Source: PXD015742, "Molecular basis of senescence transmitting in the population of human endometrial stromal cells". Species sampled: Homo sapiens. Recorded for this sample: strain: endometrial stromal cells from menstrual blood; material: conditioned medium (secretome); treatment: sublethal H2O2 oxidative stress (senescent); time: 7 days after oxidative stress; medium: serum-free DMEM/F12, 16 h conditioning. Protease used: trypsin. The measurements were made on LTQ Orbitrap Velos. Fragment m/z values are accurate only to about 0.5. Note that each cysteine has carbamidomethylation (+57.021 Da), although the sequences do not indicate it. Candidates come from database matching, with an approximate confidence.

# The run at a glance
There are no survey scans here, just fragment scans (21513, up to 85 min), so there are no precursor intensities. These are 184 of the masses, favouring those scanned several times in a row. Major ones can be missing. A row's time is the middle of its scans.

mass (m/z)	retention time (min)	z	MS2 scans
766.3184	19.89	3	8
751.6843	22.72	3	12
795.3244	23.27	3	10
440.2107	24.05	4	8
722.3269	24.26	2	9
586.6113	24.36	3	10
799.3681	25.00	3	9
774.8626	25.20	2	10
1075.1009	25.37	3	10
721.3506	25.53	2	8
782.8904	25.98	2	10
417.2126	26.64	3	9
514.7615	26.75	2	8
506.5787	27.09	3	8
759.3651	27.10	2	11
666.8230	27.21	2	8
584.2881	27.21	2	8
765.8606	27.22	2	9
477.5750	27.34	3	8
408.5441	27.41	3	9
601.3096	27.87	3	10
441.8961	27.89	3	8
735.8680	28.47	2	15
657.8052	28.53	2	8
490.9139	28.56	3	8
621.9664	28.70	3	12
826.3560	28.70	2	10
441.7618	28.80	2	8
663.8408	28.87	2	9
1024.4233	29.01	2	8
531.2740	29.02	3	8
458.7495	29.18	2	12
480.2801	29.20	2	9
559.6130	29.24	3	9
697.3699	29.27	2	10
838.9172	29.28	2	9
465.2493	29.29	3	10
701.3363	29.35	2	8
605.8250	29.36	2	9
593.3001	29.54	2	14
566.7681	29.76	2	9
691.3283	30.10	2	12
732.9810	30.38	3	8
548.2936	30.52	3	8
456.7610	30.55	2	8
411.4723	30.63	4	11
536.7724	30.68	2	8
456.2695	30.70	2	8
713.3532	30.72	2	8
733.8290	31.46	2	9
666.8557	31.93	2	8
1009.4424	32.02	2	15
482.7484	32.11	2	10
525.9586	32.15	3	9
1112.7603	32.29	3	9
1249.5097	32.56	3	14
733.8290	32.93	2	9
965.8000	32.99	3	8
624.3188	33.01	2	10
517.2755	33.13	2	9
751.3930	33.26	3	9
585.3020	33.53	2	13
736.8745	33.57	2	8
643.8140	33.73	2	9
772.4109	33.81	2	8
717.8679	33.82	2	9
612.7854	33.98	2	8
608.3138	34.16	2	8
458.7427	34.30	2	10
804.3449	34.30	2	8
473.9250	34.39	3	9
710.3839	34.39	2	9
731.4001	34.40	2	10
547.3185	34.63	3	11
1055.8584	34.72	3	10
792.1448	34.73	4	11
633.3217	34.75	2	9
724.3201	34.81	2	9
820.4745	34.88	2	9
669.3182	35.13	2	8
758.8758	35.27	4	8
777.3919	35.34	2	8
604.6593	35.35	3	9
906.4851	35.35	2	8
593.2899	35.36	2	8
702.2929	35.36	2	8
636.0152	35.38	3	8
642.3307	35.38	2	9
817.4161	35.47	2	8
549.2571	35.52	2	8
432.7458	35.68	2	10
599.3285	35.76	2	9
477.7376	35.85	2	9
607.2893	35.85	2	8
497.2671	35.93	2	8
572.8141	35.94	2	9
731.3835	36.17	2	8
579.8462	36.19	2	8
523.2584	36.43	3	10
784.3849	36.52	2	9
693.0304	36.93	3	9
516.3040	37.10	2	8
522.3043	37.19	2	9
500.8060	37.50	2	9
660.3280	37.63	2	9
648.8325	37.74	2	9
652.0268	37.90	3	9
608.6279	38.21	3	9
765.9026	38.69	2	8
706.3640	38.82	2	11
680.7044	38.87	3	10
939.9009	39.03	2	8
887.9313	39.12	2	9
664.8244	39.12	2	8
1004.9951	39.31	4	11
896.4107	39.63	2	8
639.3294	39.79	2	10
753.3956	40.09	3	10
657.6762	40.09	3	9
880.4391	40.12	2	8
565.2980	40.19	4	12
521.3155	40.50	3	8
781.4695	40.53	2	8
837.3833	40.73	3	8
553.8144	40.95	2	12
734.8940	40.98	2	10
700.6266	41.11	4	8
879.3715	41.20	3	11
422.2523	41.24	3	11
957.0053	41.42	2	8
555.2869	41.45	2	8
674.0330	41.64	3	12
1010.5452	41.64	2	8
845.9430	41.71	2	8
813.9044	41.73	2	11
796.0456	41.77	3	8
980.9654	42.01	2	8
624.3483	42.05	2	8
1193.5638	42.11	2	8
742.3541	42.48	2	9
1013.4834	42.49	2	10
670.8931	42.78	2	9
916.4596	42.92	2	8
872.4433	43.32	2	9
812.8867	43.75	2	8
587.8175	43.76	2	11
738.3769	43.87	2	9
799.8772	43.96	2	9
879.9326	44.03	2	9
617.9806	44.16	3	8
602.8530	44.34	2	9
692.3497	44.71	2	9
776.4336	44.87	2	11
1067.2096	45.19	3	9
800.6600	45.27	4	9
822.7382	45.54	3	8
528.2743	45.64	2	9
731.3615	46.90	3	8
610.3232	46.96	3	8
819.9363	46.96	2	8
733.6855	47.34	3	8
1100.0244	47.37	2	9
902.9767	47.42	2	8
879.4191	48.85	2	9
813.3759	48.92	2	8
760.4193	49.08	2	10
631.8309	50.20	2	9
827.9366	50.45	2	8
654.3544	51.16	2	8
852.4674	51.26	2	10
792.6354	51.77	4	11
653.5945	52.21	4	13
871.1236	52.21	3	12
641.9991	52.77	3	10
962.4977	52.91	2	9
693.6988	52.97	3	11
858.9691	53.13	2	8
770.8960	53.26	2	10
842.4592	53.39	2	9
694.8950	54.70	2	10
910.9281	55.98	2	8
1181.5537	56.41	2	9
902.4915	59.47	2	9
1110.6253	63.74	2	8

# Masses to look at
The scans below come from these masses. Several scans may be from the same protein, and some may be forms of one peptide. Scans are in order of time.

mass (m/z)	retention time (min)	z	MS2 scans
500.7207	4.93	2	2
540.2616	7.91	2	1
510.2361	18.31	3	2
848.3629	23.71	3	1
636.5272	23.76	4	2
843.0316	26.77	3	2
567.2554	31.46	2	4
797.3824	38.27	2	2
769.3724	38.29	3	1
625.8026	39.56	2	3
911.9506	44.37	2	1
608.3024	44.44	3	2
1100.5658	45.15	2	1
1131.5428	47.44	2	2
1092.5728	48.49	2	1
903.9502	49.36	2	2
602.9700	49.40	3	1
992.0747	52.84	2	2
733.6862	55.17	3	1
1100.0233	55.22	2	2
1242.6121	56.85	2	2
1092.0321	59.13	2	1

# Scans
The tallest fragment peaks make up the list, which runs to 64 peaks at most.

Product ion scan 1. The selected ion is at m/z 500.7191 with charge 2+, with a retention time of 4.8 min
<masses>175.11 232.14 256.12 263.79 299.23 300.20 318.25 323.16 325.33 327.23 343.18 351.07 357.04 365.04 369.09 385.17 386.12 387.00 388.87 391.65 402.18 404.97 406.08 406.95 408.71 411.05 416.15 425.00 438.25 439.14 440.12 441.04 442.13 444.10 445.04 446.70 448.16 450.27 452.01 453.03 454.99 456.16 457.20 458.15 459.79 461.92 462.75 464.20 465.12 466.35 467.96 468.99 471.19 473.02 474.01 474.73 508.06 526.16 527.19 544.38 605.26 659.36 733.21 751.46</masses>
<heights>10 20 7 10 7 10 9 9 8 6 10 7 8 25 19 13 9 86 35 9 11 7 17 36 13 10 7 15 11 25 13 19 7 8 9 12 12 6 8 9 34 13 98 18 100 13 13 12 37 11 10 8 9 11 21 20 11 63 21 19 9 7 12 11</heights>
Proposed peptides:
1) EPDDSPQGR [0.99]
Peaks accounted for:
175.11 y1
232.14 y2
343.18 y3-NH3
439.14 b4-H2O
457.20 y4 or b4
526.16 b5-H2O
527.19 b5-H2O isotope
544.38 y5
659.36 y6

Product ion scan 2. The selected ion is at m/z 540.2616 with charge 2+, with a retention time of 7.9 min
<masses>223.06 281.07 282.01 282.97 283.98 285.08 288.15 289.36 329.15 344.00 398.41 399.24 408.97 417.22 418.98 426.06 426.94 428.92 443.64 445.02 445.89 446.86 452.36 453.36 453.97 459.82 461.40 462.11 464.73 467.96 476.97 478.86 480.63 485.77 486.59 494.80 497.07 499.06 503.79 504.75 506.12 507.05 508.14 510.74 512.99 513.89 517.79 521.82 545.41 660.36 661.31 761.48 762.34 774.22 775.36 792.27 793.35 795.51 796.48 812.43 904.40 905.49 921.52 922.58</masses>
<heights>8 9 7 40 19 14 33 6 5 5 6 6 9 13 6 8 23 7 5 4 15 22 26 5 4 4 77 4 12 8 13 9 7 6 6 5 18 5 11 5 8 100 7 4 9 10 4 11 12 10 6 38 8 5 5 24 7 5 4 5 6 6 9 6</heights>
Proposed peptides:
1) SACTDKELR [0.99]
Peaks accounted for:
288.15 y2
399.24 y3-H2O
417.22 y3
452.36 y7-H2O²⁺
461.40 y7²⁺
497.07 y8²⁺
545.41 y4
660.36 y5
761.48 y6
762.34 y6 isotope
774.22 b7-H2O
775.36 b7-NH3
792.27 b7
793.35 b7 isotope
904.40 y7-NH3
905.49 b8
921.52 y7
922.58 y7 isotope

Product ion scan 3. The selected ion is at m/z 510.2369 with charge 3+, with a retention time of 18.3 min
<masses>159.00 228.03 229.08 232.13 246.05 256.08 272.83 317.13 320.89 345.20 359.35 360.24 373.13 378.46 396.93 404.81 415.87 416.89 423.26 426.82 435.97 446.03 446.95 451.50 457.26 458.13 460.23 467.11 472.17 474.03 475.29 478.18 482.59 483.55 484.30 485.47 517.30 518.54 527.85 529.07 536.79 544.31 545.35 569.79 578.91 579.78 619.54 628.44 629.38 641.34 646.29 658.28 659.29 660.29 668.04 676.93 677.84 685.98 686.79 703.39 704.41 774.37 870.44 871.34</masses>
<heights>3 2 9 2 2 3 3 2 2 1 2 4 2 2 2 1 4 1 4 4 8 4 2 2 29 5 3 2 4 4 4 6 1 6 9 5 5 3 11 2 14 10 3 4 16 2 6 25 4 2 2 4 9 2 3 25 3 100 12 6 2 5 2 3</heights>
Relative to scan 1, the neutral mass is about 528.27 Da heavier. Shared peaks include scan 1's y2, y5 and y6.
Proposed peptides:
1) GTDVREPDDSPQGR [0.99]
Peaks accounted for:
159.00 b2
229.08 y4²⁺
232.13 y2
256.08 b3-H2O
360.24 y3
373.13 b4
435.97 b8²⁺ or y8²⁺
457.26 y4
458.13 y4 isotope
484.30 b9-H2O²⁺
527.85 b10-H2O²⁺
536.79 b10²⁺
544.31 y5
545.35 y5 isotope
578.91 y10²⁺
628.44 y11²⁺
658.28 b6
659.29 y6
660.29 y6 isotope
676.93 y12-H2O²⁺
685.98 y12²⁺
774.37 y7
870.44 b8
871.34 y8

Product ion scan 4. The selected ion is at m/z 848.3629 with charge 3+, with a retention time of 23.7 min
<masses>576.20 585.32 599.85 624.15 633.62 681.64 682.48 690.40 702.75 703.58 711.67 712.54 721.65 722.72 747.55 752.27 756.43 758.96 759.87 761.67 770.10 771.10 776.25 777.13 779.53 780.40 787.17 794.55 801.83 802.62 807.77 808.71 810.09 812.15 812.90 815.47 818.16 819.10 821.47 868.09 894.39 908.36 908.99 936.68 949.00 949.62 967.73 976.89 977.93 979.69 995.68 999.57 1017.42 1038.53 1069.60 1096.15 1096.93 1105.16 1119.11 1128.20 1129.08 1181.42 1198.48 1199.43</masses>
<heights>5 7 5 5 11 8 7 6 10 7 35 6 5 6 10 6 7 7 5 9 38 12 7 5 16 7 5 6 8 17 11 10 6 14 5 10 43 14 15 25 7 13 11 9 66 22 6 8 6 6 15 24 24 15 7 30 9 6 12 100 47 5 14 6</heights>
Proposed peptides:
1) CKPCPVAQSAM(ox)VCGSDGHSYTSK [0.99]
Peaks accounted for:
585.32 y5
599.85 y11²⁺
779.53 y7
780.40 y7 isotope
801.83 y15²⁺
894.39 y8
999.57 y19²⁺
1038.53 y10
1096.15 b20-H2O²⁺
1105.16 b20²⁺
1128.20 y21²⁺
1198.48 y11
1199.43 y11 isotope

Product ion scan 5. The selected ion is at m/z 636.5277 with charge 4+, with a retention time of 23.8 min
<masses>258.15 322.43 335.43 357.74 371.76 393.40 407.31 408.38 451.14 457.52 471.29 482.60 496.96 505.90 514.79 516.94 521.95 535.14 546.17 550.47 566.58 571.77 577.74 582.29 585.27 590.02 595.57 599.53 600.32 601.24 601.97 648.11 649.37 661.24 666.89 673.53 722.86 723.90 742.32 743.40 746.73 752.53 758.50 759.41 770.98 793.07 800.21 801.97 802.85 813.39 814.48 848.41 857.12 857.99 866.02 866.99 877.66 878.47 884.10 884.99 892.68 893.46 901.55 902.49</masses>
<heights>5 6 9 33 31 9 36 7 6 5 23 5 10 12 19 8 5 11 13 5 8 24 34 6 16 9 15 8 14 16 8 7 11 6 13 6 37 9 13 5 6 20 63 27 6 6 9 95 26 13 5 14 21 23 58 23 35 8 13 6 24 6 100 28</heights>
Proposed peptides:
1) CKPCPVAQSAM(ox)VCGSDGHSYTSK [0.99]
Peaks accounted for:
335.43 y3
371.76 b6²⁺
407.31 b7²⁺
471.29 b8²⁺
514.79 b9²⁺
535.14 y15³⁺
546.17 b4
550.47 b10²⁺
577.74 y16³⁺
585.27 y5
649.37 y12²⁺
666.89 y19³⁺
673.53 b12²⁺
722.86 y13²⁺
742.32 b6
743.40 b6 isotope
752.53 y21³⁺
758.50 y14²⁺
801.97 y15²⁺
813.39 b7
814.48 b7 isotope
866.02 y16²⁺
901.55 y17²⁺

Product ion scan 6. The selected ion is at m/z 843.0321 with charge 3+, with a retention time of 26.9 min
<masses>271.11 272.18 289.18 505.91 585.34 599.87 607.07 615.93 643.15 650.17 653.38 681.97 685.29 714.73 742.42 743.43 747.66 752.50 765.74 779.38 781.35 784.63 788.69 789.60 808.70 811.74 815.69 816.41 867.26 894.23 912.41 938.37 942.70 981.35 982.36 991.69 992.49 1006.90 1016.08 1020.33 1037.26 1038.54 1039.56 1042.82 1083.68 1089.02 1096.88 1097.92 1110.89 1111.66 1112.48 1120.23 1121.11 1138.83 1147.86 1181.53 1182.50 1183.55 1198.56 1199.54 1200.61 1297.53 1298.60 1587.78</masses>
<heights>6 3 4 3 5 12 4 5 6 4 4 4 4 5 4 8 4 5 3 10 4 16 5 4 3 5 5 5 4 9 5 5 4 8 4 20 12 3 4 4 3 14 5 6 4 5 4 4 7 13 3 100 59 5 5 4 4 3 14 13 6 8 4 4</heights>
Against scan 4, this peptide measures about 15.99 Da lighter. Shared peaks include scan 4's y5, y7, y8, y10, y11 and y11²⁺. Shifted by that mass, divided by the ion's charge: that scan's b20²⁺ to 1096.88, y19²⁺ to 991.69, y21²⁺ to 1120.23.
Proposed peptides:
1) CKPCPVAQSAMVCGSDGHSYTSK [0.99]
Peaks accounted for:
271.11 b2-H2O
289.18 b2
585.34 y5
599.87 y11²⁺
615.93 b11²⁺
643.15 b5
742.42 b6
779.38 y7
894.23 y8
981.35 y9
982.36 y9 isotope
991.69 y19²⁺
1020.33 y10-H2O
1038.54 y10
1039.56 y10 isotope
1096.88 b20²⁺
1120.23 y21²⁺
1198.56 y11
1199.54 y11 isotope
1297.53 y12
1298.60 y12 isotope

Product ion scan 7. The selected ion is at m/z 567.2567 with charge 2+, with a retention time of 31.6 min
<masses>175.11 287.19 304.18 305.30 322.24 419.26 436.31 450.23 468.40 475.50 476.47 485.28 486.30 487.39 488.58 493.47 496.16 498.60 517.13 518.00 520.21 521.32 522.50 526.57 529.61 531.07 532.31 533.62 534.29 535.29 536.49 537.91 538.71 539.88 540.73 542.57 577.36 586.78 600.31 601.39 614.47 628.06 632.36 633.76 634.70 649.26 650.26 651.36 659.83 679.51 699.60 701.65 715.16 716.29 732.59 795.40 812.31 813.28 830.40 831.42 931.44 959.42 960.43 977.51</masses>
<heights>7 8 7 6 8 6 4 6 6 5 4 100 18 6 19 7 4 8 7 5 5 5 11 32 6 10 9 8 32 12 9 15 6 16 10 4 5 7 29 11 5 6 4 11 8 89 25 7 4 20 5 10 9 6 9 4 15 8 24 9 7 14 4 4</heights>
Proposed peptides:
1) FRDDDYFR [0.99]
Peaks accounted for:
175.11 y1
287.19 b2-NH3
322.24 y2
419.26 b3
485.28 y3
486.30 y3 isotope
534.29 b4
535.29 b4 isotope
600.31 y4
601.39 y4 isotope
632.36 b5-NH3
649.26 b5
650.26 b5 isotope
795.40 b6-NH3
812.31 b6
813.28 b6 isotope
830.40 y6
831.42 y6 isotope
931.44 a7
959.42 b7
960.43 b7 isotope

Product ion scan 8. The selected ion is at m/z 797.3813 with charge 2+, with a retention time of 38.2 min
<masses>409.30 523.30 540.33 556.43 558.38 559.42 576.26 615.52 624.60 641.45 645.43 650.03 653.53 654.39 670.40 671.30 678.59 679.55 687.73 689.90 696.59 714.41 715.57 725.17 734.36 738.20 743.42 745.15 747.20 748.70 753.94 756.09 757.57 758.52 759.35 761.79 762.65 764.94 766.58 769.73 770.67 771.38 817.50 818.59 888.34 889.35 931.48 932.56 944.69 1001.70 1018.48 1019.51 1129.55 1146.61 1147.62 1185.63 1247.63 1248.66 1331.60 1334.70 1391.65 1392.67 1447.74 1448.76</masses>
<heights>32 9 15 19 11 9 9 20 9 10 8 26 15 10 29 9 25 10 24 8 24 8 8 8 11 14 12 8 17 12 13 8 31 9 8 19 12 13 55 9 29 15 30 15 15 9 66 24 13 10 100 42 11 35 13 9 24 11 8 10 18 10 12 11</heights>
Proposed peptides:
1) TTGSTQSNFNFYVK [0.99]
Peaks accounted for:
409.30 y3
556.43 y4
558.38 b6-H2O
576.26 b6
624.60 y10²⁺
670.40 y5
671.30 y5 isotope
696.59 y12²⁺
817.50 y6
818.59 y6 isotope
931.48 y7
932.56 y7 isotope
1018.48 y8
1019.51 y8 isotope
1129.55 y9-NH3
1146.61 y9
1147.62 y9 isotope
1185.63 b11
1247.63 y10
1248.66 y10 isotope
1331.60 b12-NH3
1334.70 y11
1391.65 y12
1392.67 y12 isotope
1447.74 b13
1448.76 b13 isotope

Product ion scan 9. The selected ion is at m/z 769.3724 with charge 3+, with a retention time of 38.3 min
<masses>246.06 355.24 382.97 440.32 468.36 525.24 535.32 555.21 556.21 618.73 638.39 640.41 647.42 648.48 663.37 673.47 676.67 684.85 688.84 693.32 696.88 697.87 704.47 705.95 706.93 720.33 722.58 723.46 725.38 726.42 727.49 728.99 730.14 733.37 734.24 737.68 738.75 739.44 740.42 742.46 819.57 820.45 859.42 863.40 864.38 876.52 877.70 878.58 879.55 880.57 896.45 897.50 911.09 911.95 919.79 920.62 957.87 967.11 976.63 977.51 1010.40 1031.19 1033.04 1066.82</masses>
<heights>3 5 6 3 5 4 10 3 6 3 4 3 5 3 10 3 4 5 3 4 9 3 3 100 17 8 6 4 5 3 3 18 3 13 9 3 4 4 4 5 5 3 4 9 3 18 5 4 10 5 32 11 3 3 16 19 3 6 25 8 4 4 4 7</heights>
Proposed peptides:
1) GALILSNVQPSDTM(ox)VTQCEAR [0.99]
Peaks accounted for:
246.06 y2
355.24 b4
468.36 b5
535.32 y4
663.37 y5
696.88 y12-H2O²⁺
705.95 y12²⁺
819.57 y14²⁺
863.40 y7
864.38 y7 isotope
876.52 y15²⁺
879.55 b9-NH3
880.57 b9-NH3 isotope
896.45 b9
897.50 b9 isotope
919.79 y16²⁺
976.63 y17²⁺
1010.40 y8
1033.04 y18²⁺

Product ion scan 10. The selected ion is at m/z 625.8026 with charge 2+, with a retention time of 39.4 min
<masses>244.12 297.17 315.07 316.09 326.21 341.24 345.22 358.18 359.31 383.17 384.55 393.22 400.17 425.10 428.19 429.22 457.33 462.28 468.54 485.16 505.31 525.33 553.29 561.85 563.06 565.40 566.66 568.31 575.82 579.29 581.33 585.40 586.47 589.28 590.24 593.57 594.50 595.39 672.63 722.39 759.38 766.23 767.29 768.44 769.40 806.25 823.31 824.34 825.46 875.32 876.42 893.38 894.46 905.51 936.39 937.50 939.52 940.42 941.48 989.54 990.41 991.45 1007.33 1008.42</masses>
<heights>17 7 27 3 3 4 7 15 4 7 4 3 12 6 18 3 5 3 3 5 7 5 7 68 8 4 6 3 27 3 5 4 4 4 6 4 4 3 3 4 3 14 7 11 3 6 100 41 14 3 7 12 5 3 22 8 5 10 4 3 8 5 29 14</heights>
Proposed peptides:
1) GAWLGM(ox)NFNPK [0.99]
Peaks accounted for:
244.12 y2
297.17 b3-H2O
315.07 b3
358.18 y3
359.31 y3 isotope
400.17 a4
428.19 b4
429.22 b4 isotope
485.16 b5
505.31 y4
561.85 y9²⁺
766.23 y6
767.29 y6 isotope
806.25 y7-NH3
823.31 y7
824.34 y7 isotope
875.32 b8-H2O
893.38 b8
894.46 b8 isotope
936.39 y8
937.50 y8 isotope
990.41 b9-NH3
991.45 b9-NH3 isotope
1007.33 b9
1008.42 b9 isotope

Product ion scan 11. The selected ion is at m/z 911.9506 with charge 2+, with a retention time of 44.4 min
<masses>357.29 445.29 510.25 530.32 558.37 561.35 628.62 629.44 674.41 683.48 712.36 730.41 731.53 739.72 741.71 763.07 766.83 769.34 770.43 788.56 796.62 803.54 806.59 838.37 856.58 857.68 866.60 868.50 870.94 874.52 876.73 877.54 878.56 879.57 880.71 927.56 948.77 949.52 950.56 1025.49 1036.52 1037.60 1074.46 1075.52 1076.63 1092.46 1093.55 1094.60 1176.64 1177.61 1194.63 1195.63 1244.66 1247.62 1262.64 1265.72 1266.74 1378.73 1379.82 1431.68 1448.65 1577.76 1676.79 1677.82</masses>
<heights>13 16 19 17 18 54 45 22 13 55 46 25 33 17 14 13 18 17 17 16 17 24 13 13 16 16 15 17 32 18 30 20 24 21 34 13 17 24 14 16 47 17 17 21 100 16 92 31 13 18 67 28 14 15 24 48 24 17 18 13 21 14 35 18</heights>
Proposed peptides:
1) GGCVALATGSAM(ox)GLWEVK [0.99]
Peaks accounted for:
357.29 y3-H2O
445.29 b5
530.32 a6
558.37 b6
561.35 y4
674.41 y5
712.36 b8-H2O
730.41 b8
731.53 y6
769.34 b9-H2O
874.52 b10
878.56 y7
927.56 b11-H2O
949.52 y8
950.56 y8 isotope
1036.52 y9
1037.60 y9 isotope
1074.46 b12-H2O
1092.46 b12
1093.55 y10
1094.60 y10 isotope
1176.64 y11-H2O
1177.61 y11-NH3
1194.63 y11
1195.63 y11 isotope
1244.66 b14-H2O
1247.62 y12-H2O
1262.64 b14
1265.72 y12
1266.74 y12 isotope
1378.73 y13
1448.65 b15
1577.76 b16
1676.79 b17
1677.82 b17 isotope

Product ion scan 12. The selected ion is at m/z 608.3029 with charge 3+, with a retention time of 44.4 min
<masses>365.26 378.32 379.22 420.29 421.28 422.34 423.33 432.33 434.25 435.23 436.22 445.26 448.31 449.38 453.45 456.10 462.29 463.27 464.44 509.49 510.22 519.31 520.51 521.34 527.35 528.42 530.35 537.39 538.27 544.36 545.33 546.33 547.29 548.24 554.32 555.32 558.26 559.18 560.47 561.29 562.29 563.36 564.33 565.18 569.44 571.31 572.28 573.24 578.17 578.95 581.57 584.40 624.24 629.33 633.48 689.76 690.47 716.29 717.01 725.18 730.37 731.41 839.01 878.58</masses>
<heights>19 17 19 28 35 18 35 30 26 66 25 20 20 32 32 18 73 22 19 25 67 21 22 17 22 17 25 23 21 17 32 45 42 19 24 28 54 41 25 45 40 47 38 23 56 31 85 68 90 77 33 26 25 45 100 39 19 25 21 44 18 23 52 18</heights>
Same neutral mass as scan 11, in a different charge state and at about the same time. The peaks in common include that scan's b5, b6, b8, y4, y6 and y7.
Proposed peptides:
1) GGCVALATGSAM(ox)GLWEVK [0.90]
Peaks accounted for:
445.26 b5
558.26 b6
561.29 y4
629.33 b7
633.48 y12²⁺
689.76 y13²⁺
725.18 b15²⁺ or y14²⁺
730.37 b8
731.41 y6
839.01 b17²⁺
878.58 y7

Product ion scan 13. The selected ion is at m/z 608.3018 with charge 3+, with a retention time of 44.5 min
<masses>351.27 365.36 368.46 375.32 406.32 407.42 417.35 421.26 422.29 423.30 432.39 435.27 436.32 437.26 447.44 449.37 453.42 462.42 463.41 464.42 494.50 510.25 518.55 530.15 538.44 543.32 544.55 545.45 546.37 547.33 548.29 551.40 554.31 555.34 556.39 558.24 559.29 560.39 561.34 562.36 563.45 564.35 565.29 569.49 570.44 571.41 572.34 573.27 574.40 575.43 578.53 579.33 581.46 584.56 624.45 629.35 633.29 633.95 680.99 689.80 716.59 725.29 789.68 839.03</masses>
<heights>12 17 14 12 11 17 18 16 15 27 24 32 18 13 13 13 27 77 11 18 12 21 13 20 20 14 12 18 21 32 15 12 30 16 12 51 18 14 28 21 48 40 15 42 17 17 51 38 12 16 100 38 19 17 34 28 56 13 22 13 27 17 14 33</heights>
The same precursor as scan 12 and at about the same time. The peaks in common include that scan's b6, b7, b17²⁺, y4 and y12²⁺.
Proposed peptides:
1) GGCVALATGSAM(ox)GLWEVK [0.90]
Peaks accounted for:
375.32 y3
558.24 b6
559.29 b6 isotope
561.34 y4
575.43 b13²⁺
629.35 b7
633.29 y12²⁺
789.68 b16²⁺
839.03 b17²⁺

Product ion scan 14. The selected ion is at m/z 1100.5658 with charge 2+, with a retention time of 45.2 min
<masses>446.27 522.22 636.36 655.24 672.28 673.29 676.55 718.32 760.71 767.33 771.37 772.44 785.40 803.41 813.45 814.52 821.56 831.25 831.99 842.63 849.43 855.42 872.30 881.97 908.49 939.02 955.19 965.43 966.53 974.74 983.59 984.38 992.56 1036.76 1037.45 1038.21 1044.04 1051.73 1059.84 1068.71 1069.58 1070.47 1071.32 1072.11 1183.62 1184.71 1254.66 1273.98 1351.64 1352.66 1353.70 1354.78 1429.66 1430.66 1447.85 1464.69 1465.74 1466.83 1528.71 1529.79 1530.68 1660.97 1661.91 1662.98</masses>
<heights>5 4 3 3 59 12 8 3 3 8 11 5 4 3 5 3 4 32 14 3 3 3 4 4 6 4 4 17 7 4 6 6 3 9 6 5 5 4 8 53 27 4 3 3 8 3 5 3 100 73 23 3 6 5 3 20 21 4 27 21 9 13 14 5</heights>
Proposed peptides:
1) SFGM(ox)TPVLPAFAGHVPEAVTR [0.99]
Peaks accounted for:
446.27 y4
522.22 b5-H2O
655.24 y6-NH3
672.28 y6
673.29 y6 isotope
718.32 b7-H2O
771.37 y7
772.44 y7 isotope
831.25 b8-H2O or y16²⁺
849.43 b8
908.49 y8
965.43 y9
966.53 y9 isotope
983.59 y19²⁺
1183.62 y11
1184.71 y11 isotope
1254.66 y12
1351.64 y13
1352.66 y13 isotope
1429.66 b14
1430.66 b14 isotope
1464.69 y14
1465.74 y14 isotope
1528.71 b15
1529.79 b15 isotope
1660.97 y16
1661.91 y16 isotope

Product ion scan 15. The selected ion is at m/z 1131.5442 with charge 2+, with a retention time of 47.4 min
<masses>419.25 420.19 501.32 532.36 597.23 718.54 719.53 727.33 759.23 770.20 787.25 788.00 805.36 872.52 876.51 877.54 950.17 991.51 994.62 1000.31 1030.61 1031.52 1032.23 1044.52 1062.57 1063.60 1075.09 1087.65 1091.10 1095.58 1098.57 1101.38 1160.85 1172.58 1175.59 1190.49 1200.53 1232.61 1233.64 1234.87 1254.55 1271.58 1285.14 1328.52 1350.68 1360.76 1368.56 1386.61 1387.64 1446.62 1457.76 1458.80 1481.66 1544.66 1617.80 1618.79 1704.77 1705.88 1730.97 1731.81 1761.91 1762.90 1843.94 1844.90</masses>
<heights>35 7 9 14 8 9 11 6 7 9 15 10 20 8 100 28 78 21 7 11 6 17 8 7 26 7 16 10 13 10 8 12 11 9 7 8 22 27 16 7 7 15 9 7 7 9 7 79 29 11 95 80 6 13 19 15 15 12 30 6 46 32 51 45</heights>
Proposed peptides:
1) ISYHGSCPQGLADSAWIPFR [0.99]
Peaks accounted for:
419.25 y3
420.19 y3 isotope
501.32 b4
532.36 y4
718.54 y5
787.25 b7-H2O
805.36 b7
872.52 y16-H2O²⁺
876.51 y7
877.54 y7 isotope
950.17 y17²⁺
991.51 y8
1030.61 b9
1031.52 y18²⁺
1062.57 y9
1063.60 y9 isotope
1075.09 y19²⁺
1172.58 a11
1175.59 y10
1200.53 b11
1232.61 y11
1233.64 y11 isotope
1254.55 b12-NH3
1271.58 b12
1360.76 y12
1368.56 b13-H2O
1386.61 b13
1387.64 b13 isotope
1457.76 y13
1458.80 y13 isotope
1544.66 b15
1617.80 y14
1618.79 y14 isotope
1704.77 y15
1705.88 y15 isotope
1761.91 y16
1762.90 y16 isotope
1843.94 b17
1844.90 b17 isotope

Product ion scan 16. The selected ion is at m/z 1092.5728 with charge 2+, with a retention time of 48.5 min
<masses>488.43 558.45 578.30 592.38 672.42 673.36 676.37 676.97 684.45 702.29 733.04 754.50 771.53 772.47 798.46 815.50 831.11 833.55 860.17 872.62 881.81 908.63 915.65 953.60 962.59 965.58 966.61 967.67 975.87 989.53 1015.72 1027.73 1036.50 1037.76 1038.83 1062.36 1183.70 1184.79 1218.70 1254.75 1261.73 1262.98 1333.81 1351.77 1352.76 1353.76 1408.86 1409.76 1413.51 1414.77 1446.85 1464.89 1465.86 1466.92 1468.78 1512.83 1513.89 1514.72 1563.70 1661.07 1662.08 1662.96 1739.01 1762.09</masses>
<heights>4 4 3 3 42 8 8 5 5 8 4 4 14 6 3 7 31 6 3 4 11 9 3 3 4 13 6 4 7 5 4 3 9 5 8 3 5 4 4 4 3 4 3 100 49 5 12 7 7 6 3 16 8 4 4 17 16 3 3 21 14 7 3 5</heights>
Compared with scan 14, the neutral mass is about 15.99 Da lighter. The peaks in common include that scan's y7, y8, y9, y11, y12, y13, y14 and y16. Moved by the same mass: that scan's b8 to 833.55, b15 to 1512.83.
Proposed peptides:
1) SFGMTPVLPAFAGHVPEAVTR [0.99]
Peaks accounted for:
592.38 y11²⁺
672.42 y6
673.36 y6 isotope
676.37 y13²⁺
702.29 b7-H2O
733.04 y14²⁺
754.50 y7-NH3
771.53 y7
772.47 y7 isotope
815.50 b8-H2O
831.11 y16²⁺
833.55 b8
881.81 y17²⁺
908.63 y8
965.58 y9
966.61 y9 isotope
1036.50 y10
1183.70 y11
1184.79 y11 isotope
1254.75 y12
1333.81 y13-H2O
1351.77 y13
1352.76 y13 isotope
1446.85 y14-H2O
1464.89 y14
1465.86 y14 isotope
1512.83 b15
1513.89 b15 isotope
1661.07 y16
1662.08 y16 isotope
1739.01 b17
1762.09 y17

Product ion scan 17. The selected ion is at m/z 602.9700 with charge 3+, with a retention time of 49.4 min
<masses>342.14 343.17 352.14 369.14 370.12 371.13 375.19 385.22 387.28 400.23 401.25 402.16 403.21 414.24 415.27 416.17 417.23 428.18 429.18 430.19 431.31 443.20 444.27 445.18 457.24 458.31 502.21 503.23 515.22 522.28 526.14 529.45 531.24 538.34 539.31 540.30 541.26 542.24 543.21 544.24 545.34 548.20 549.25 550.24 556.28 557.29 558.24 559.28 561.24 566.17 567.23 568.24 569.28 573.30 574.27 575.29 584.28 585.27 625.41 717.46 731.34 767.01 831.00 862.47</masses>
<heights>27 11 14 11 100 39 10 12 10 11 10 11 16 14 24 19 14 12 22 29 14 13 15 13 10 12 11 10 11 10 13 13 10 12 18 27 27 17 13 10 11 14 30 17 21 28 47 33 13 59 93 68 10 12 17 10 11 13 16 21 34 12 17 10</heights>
Compared with scan 13, this peptide measures about 16.00 Da lighter. Recurring here: scan 13's b6, y3 and y4. Shifted by that mass, divided by the ion's charge: scan 13's b13²⁺ to 567.23, b17²⁺ to 831.00, y12²⁺ to 625.41.
Proposed peptides:
1) GGCVALATGSAMGLWEVK [0.99]
Peaks accounted for:
375.19 y3
540.30 b6-H2O
558.24 b6
561.24 y4
567.23 b13²⁺
625.41 y12²⁺
731.34 y6
767.01 y15²⁺
831.00 b17²⁺
862.47 y7

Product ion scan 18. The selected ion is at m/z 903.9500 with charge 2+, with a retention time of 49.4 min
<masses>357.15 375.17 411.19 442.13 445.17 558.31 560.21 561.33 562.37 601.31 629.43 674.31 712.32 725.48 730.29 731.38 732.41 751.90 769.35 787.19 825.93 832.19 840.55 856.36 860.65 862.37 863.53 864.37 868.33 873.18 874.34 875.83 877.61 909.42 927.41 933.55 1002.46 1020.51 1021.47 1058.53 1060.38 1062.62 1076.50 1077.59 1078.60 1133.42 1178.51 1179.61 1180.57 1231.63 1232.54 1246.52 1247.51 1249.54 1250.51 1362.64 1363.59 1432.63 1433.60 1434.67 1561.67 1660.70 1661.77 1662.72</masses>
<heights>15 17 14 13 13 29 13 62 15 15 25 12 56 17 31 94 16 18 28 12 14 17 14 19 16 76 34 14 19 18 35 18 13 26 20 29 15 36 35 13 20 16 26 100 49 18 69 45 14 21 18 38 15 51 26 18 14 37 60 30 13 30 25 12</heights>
Same neutral mass as scan 17, at another charge and at about the same time. The peaks in common include that scan's b6, y3, y4, y6 and y7.
Proposed peptides:
1) GGCVALATGSAMGLWEVK [0.99]
Peaks accounted for:
357.15 y3-H2O
375.17 y3
445.17 b5
558.31 b6
561.33 y4
562.37 y4 isotope
601.31 a7
674.31 y5
712.32 b8-H2O
730.29 b8
731.38 y6
732.41 y6 isotope
769.35 b9-H2O
787.19 b9
856.36 b10-H2O
862.37 y7
863.53 y7 isotope
874.34 b10
927.41 b11-H2O
933.55 y8
1002.46 y9-H2O
1020.51 y9
1076.50 b12
1077.59 y10
1078.60 y10 isotope
1133.42 b13
1178.51 y11
1179.61 y11 isotope
1246.52 b14
1247.51 b14 isotope
1249.54 y12
1250.51 y12 isotope
1362.64 y13
1363.59 y13 isotope
1432.63 b15
1433.60 y14
1434.67 y14 isotope
1561.67 b16
1660.70 b17
1661.77 b17 isotope

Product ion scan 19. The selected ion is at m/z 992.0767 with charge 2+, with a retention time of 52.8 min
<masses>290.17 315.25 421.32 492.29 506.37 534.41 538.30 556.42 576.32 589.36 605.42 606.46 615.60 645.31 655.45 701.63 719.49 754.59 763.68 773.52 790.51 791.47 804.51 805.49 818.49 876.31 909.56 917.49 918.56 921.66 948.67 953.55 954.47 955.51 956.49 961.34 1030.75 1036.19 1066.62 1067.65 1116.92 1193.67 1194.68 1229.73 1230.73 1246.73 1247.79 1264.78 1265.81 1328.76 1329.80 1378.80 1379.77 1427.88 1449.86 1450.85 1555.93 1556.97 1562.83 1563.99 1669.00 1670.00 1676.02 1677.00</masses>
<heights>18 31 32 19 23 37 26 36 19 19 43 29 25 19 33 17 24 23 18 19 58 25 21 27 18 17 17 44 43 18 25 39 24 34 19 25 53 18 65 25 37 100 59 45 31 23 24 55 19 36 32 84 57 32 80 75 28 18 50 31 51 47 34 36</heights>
Proposed peptides:
1) HGLLLANAYIYVVQLPAK [0.99]
Peaks accounted for:
290.17 b3-H2O
315.25 y3
421.32 b4
506.37 a5
534.41 b5
538.30 y5-H2O
556.42 y5
605.42 b6
615.60 b11²⁺
655.45 y6
719.49 b7
754.59 y7
773.52 b8-NH3
790.51 b8
791.47 b8 isotope
917.49 y8
953.55 b9
954.47 b9 isotope
1030.75 y9
1066.62 b10
1067.65 b10 isotope
1193.67 y10
1194.68 y10 isotope
1229.73 b11
1230.73 b11 isotope
1246.73 y11-H2O
1247.79 y11-NH3
1264.78 y11
1265.81 y11 isotope
1328.76 b12
1329.80 b12 isotope
1378.80 y12
1379.77 y12 isotope
1427.88 b13
1449.86 y13
1450.85 y13 isotope
1555.93 b14
1556.97 b14 isotope
1562.83 y14
1563.99 y14 isotope
1669.00 b15
1670.00 b15 isotope
1676.02 y15
1677.00 y15 isotope

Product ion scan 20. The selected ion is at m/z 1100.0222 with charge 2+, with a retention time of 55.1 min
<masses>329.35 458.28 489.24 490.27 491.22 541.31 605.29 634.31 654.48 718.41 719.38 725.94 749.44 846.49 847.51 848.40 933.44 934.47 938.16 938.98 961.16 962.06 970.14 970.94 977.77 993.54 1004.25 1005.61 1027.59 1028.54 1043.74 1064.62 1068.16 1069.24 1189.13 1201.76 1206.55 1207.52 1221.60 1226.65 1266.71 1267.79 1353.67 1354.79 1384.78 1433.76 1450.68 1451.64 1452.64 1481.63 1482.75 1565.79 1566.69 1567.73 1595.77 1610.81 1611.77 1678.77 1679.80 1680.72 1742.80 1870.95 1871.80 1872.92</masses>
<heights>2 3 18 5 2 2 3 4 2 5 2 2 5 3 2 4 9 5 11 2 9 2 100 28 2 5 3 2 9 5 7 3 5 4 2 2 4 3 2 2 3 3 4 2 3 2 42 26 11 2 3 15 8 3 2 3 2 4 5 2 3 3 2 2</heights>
Proposed peptides:
1) LFPYLDPFDSASQLM(ox)EPGR [0.99]
Peaks accounted for:
458.28 y4
605.29 y5
634.31 b5
718.41 y6
719.38 y6 isotope
749.44 b6
933.44 y8
934.47 y8 isotope
961.16 y17-H2O²⁺
970.14 y17²⁺
993.54 b8
1043.74 y18²⁺
1206.55 y11
1207.52 y11 isotope
1266.71 b11
1450.68 y13
1451.64 y13 isotope
1481.63 b13
1565.79 y14
1566.69 y14 isotope
1678.77 y15
1679.80 y15 isotope
1870.95 b16
1871.80 b16 isotope

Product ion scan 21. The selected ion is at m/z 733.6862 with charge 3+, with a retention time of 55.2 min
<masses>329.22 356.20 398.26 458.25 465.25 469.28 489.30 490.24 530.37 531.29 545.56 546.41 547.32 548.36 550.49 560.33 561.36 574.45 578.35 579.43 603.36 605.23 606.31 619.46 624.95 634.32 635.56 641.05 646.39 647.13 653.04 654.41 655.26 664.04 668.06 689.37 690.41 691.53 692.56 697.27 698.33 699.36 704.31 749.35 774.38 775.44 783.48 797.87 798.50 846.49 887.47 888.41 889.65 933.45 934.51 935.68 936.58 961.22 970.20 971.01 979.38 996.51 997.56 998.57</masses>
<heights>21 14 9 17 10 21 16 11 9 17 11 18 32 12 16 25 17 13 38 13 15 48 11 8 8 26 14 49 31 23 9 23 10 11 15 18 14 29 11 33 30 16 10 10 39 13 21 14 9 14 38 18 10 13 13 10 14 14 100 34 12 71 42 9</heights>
The same neutral mass as scan 20, in a different charge state and at about the same time. The peaks in common include scan 20's b5, b6, y4, y5, y8 and y17²⁺.
Proposed peptides:
1) LFPYLDPFDSASQLM(ox)EPGR [0.99]
Peaks accounted for:
329.22 y3
458.25 y4
546.41 y10²⁺
605.23 y5
606.31 y5 isotope
634.32 b5
749.35 b6
783.48 y14²⁺
797.87 b14²⁺
846.49 b7 or y7
933.45 y8
970.20 y17²⁺

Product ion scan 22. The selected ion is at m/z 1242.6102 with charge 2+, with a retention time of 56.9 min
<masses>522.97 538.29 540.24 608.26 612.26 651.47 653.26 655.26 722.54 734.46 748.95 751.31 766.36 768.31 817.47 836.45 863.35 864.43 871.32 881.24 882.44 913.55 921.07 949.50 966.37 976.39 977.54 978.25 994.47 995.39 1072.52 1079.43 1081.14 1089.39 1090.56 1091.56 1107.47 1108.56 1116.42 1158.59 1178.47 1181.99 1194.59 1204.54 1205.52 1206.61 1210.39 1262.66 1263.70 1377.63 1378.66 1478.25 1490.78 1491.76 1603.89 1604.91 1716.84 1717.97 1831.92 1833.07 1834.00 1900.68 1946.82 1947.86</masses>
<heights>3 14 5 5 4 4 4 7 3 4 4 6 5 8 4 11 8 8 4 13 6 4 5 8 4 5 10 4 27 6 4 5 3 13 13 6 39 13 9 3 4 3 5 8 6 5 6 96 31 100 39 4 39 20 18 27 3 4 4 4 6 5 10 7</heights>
Proposed peptides:
1) LDM(ox)NYDLLLDPSEINAIYLDK [0.99]
Peaks accounted for:
538.29 y4
651.47 y5
653.26 b5
722.54 y6
751.31 b6-NH3
768.31 b6
836.45 y7
863.35 b7-H2O
881.24 b7
949.50 y8
966.37 a8
976.39 b8-H2O
977.54 b8-NH3
994.47 b8
995.39 b8 isotope
1089.39 b9-H2O
1090.56 b9-NH3
1091.56 b9-NH3 isotope
1107.47 b9
1108.56 b9 isotope
1194.59 a10
1204.54 b10-H2O
1262.66 y11
1263.70 y11 isotope
1377.63 y12
1378.66 y12 isotope
1490.78 y13
1491.76 y13 isotope
1603.89 y14
1716.84 y15
1717.97 y15 isotope
1831.92 y16
1833.07 y16 isotope
1834.00 b16
1946.82 b17
1947.86 b17 isotope

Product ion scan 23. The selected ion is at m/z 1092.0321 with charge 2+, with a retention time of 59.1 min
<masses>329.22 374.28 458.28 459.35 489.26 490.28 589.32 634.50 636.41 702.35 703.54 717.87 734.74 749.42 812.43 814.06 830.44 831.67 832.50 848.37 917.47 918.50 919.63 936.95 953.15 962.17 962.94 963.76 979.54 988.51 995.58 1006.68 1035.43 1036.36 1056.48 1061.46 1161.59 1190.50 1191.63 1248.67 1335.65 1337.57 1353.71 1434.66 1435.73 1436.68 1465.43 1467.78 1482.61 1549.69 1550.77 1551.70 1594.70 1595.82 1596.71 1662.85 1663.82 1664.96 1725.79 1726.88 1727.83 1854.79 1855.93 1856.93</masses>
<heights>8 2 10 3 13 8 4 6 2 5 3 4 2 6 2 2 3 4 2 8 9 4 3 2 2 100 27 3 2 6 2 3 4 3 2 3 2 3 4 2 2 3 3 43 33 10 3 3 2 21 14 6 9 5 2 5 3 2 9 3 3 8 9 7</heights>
Against scan 20, the neutral mass is about 15.98 Da lighter. Shared peaks include that scan's b5, b6 and y4. Moved by the same mass: that scan's b16 to 1854.79, y5 to 589.32, y6 to 702.35, y8 to 917.47, y11 to 1190.50.
Proposed peptides:
1) LFPYLDPFDSASQLMEPGR [0.99]
Peaks accounted for:
329.22 y3
458.28 y4
459.35 y4 isotope
589.32 y5
634.50 b5
702.35 y6
717.87 y13²⁺
749.42 b6
812.43 y7-H2O
830.44 y7
917.47 y8
918.50 y8 isotope
962.17 y17²⁺
988.51 y9
1035.43 y18²⁺
1190.50 y11
1248.67 b11-H2O
1335.65 b12-H2O
1337.57 y12
1353.71 b12
1434.66 y13
1435.73 y13 isotope
1549.69 y14
1550.77 y14 isotope
1594.70 b14
1595.82 b14 isotope
1662.85 y15
1663.82 y15 isotope
1725.79 b15
1726.88 b15 isotope
1854.79 b16
1855.93 b16 isotope

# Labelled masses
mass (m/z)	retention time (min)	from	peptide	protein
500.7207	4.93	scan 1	EPDDSPQGR	MRC2
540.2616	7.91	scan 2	SACTDKELR	SPOCK1
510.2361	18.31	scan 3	GTDVREPDDSPQGR	MRC2
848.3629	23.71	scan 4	CKPCPVAQSAM(ox)VCGSDGHSYTSK	SPOCK1
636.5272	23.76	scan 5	CKPCPVAQSAM(ox)VCGSDGHSYTSK	SPOCK1
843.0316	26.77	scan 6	CKPCPVAQSAMVCGSDGHSYTSK	SPOCK1
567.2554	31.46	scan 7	FRDDDYFR	SPOCK1 (or a close relative)
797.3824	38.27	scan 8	TTGSTQSNFNFYVK	DCBLD1
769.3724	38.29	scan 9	GALILSNVQPSDTM(ox)VTQCEAR	L1CAM
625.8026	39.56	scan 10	GAWLGM(ox)NFNPK	MRC2
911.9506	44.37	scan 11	GGCVALATGSAM(ox)GLWEVK	MRC2
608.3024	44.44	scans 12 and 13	GGCVALATGSAM(ox)GLWEVK	MRC2
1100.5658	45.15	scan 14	SFGM(ox)TPVLPAFAGHVPEAVTR	NAGLU
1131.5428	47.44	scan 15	ISYHGSCPQGLADSAWIPFR	MRC2
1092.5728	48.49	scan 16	SFGMTPVLPAFAGHVPEAVTR	NAGLU
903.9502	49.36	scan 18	GGCVALATGSAMGLWEVK	MRC2
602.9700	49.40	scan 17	GGCVALATGSAMGLWEVK	MRC2
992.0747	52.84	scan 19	HGLLLANAYIYVVQLPAK	L1CAM
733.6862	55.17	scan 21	LFPYLDPFDSASQLM(ox)EPGR	IDS
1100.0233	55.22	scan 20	LFPYLDPFDSASQLM(ox)EPGR	IDS
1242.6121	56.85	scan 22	LDM(ox)NYDLLLDPSEINAIYLDK	SPOCK1
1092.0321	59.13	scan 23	LFPYLDPFDSASQLMEPGR	IDS

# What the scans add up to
- Scans 1, 3, 10, 11, 12, 13, 15, 17 and 18: 5 peptides of C-type mannose receptor 2 (MRC2, Q9UBG0). These scans cover residues 616-633, 813-826, 1255-1274 and 1327-1337 of its 1479 residues.
- Scans 2, 4, 5, 6, 7 and 22: 4 peptides of Testican-1 (SPOCK1, Q08629). These scans cover residues 60-67, 136-158, 196-204 and 256-276 of its 439 residues. 1 of the peptides could also come from a close relative.
- Scans 9 and 19: 2 peptides of Neural cell adhesion molecule L1 (L1CAM, P32004). These scans cover residues 387-407 and 410-427 of its 1257 residues.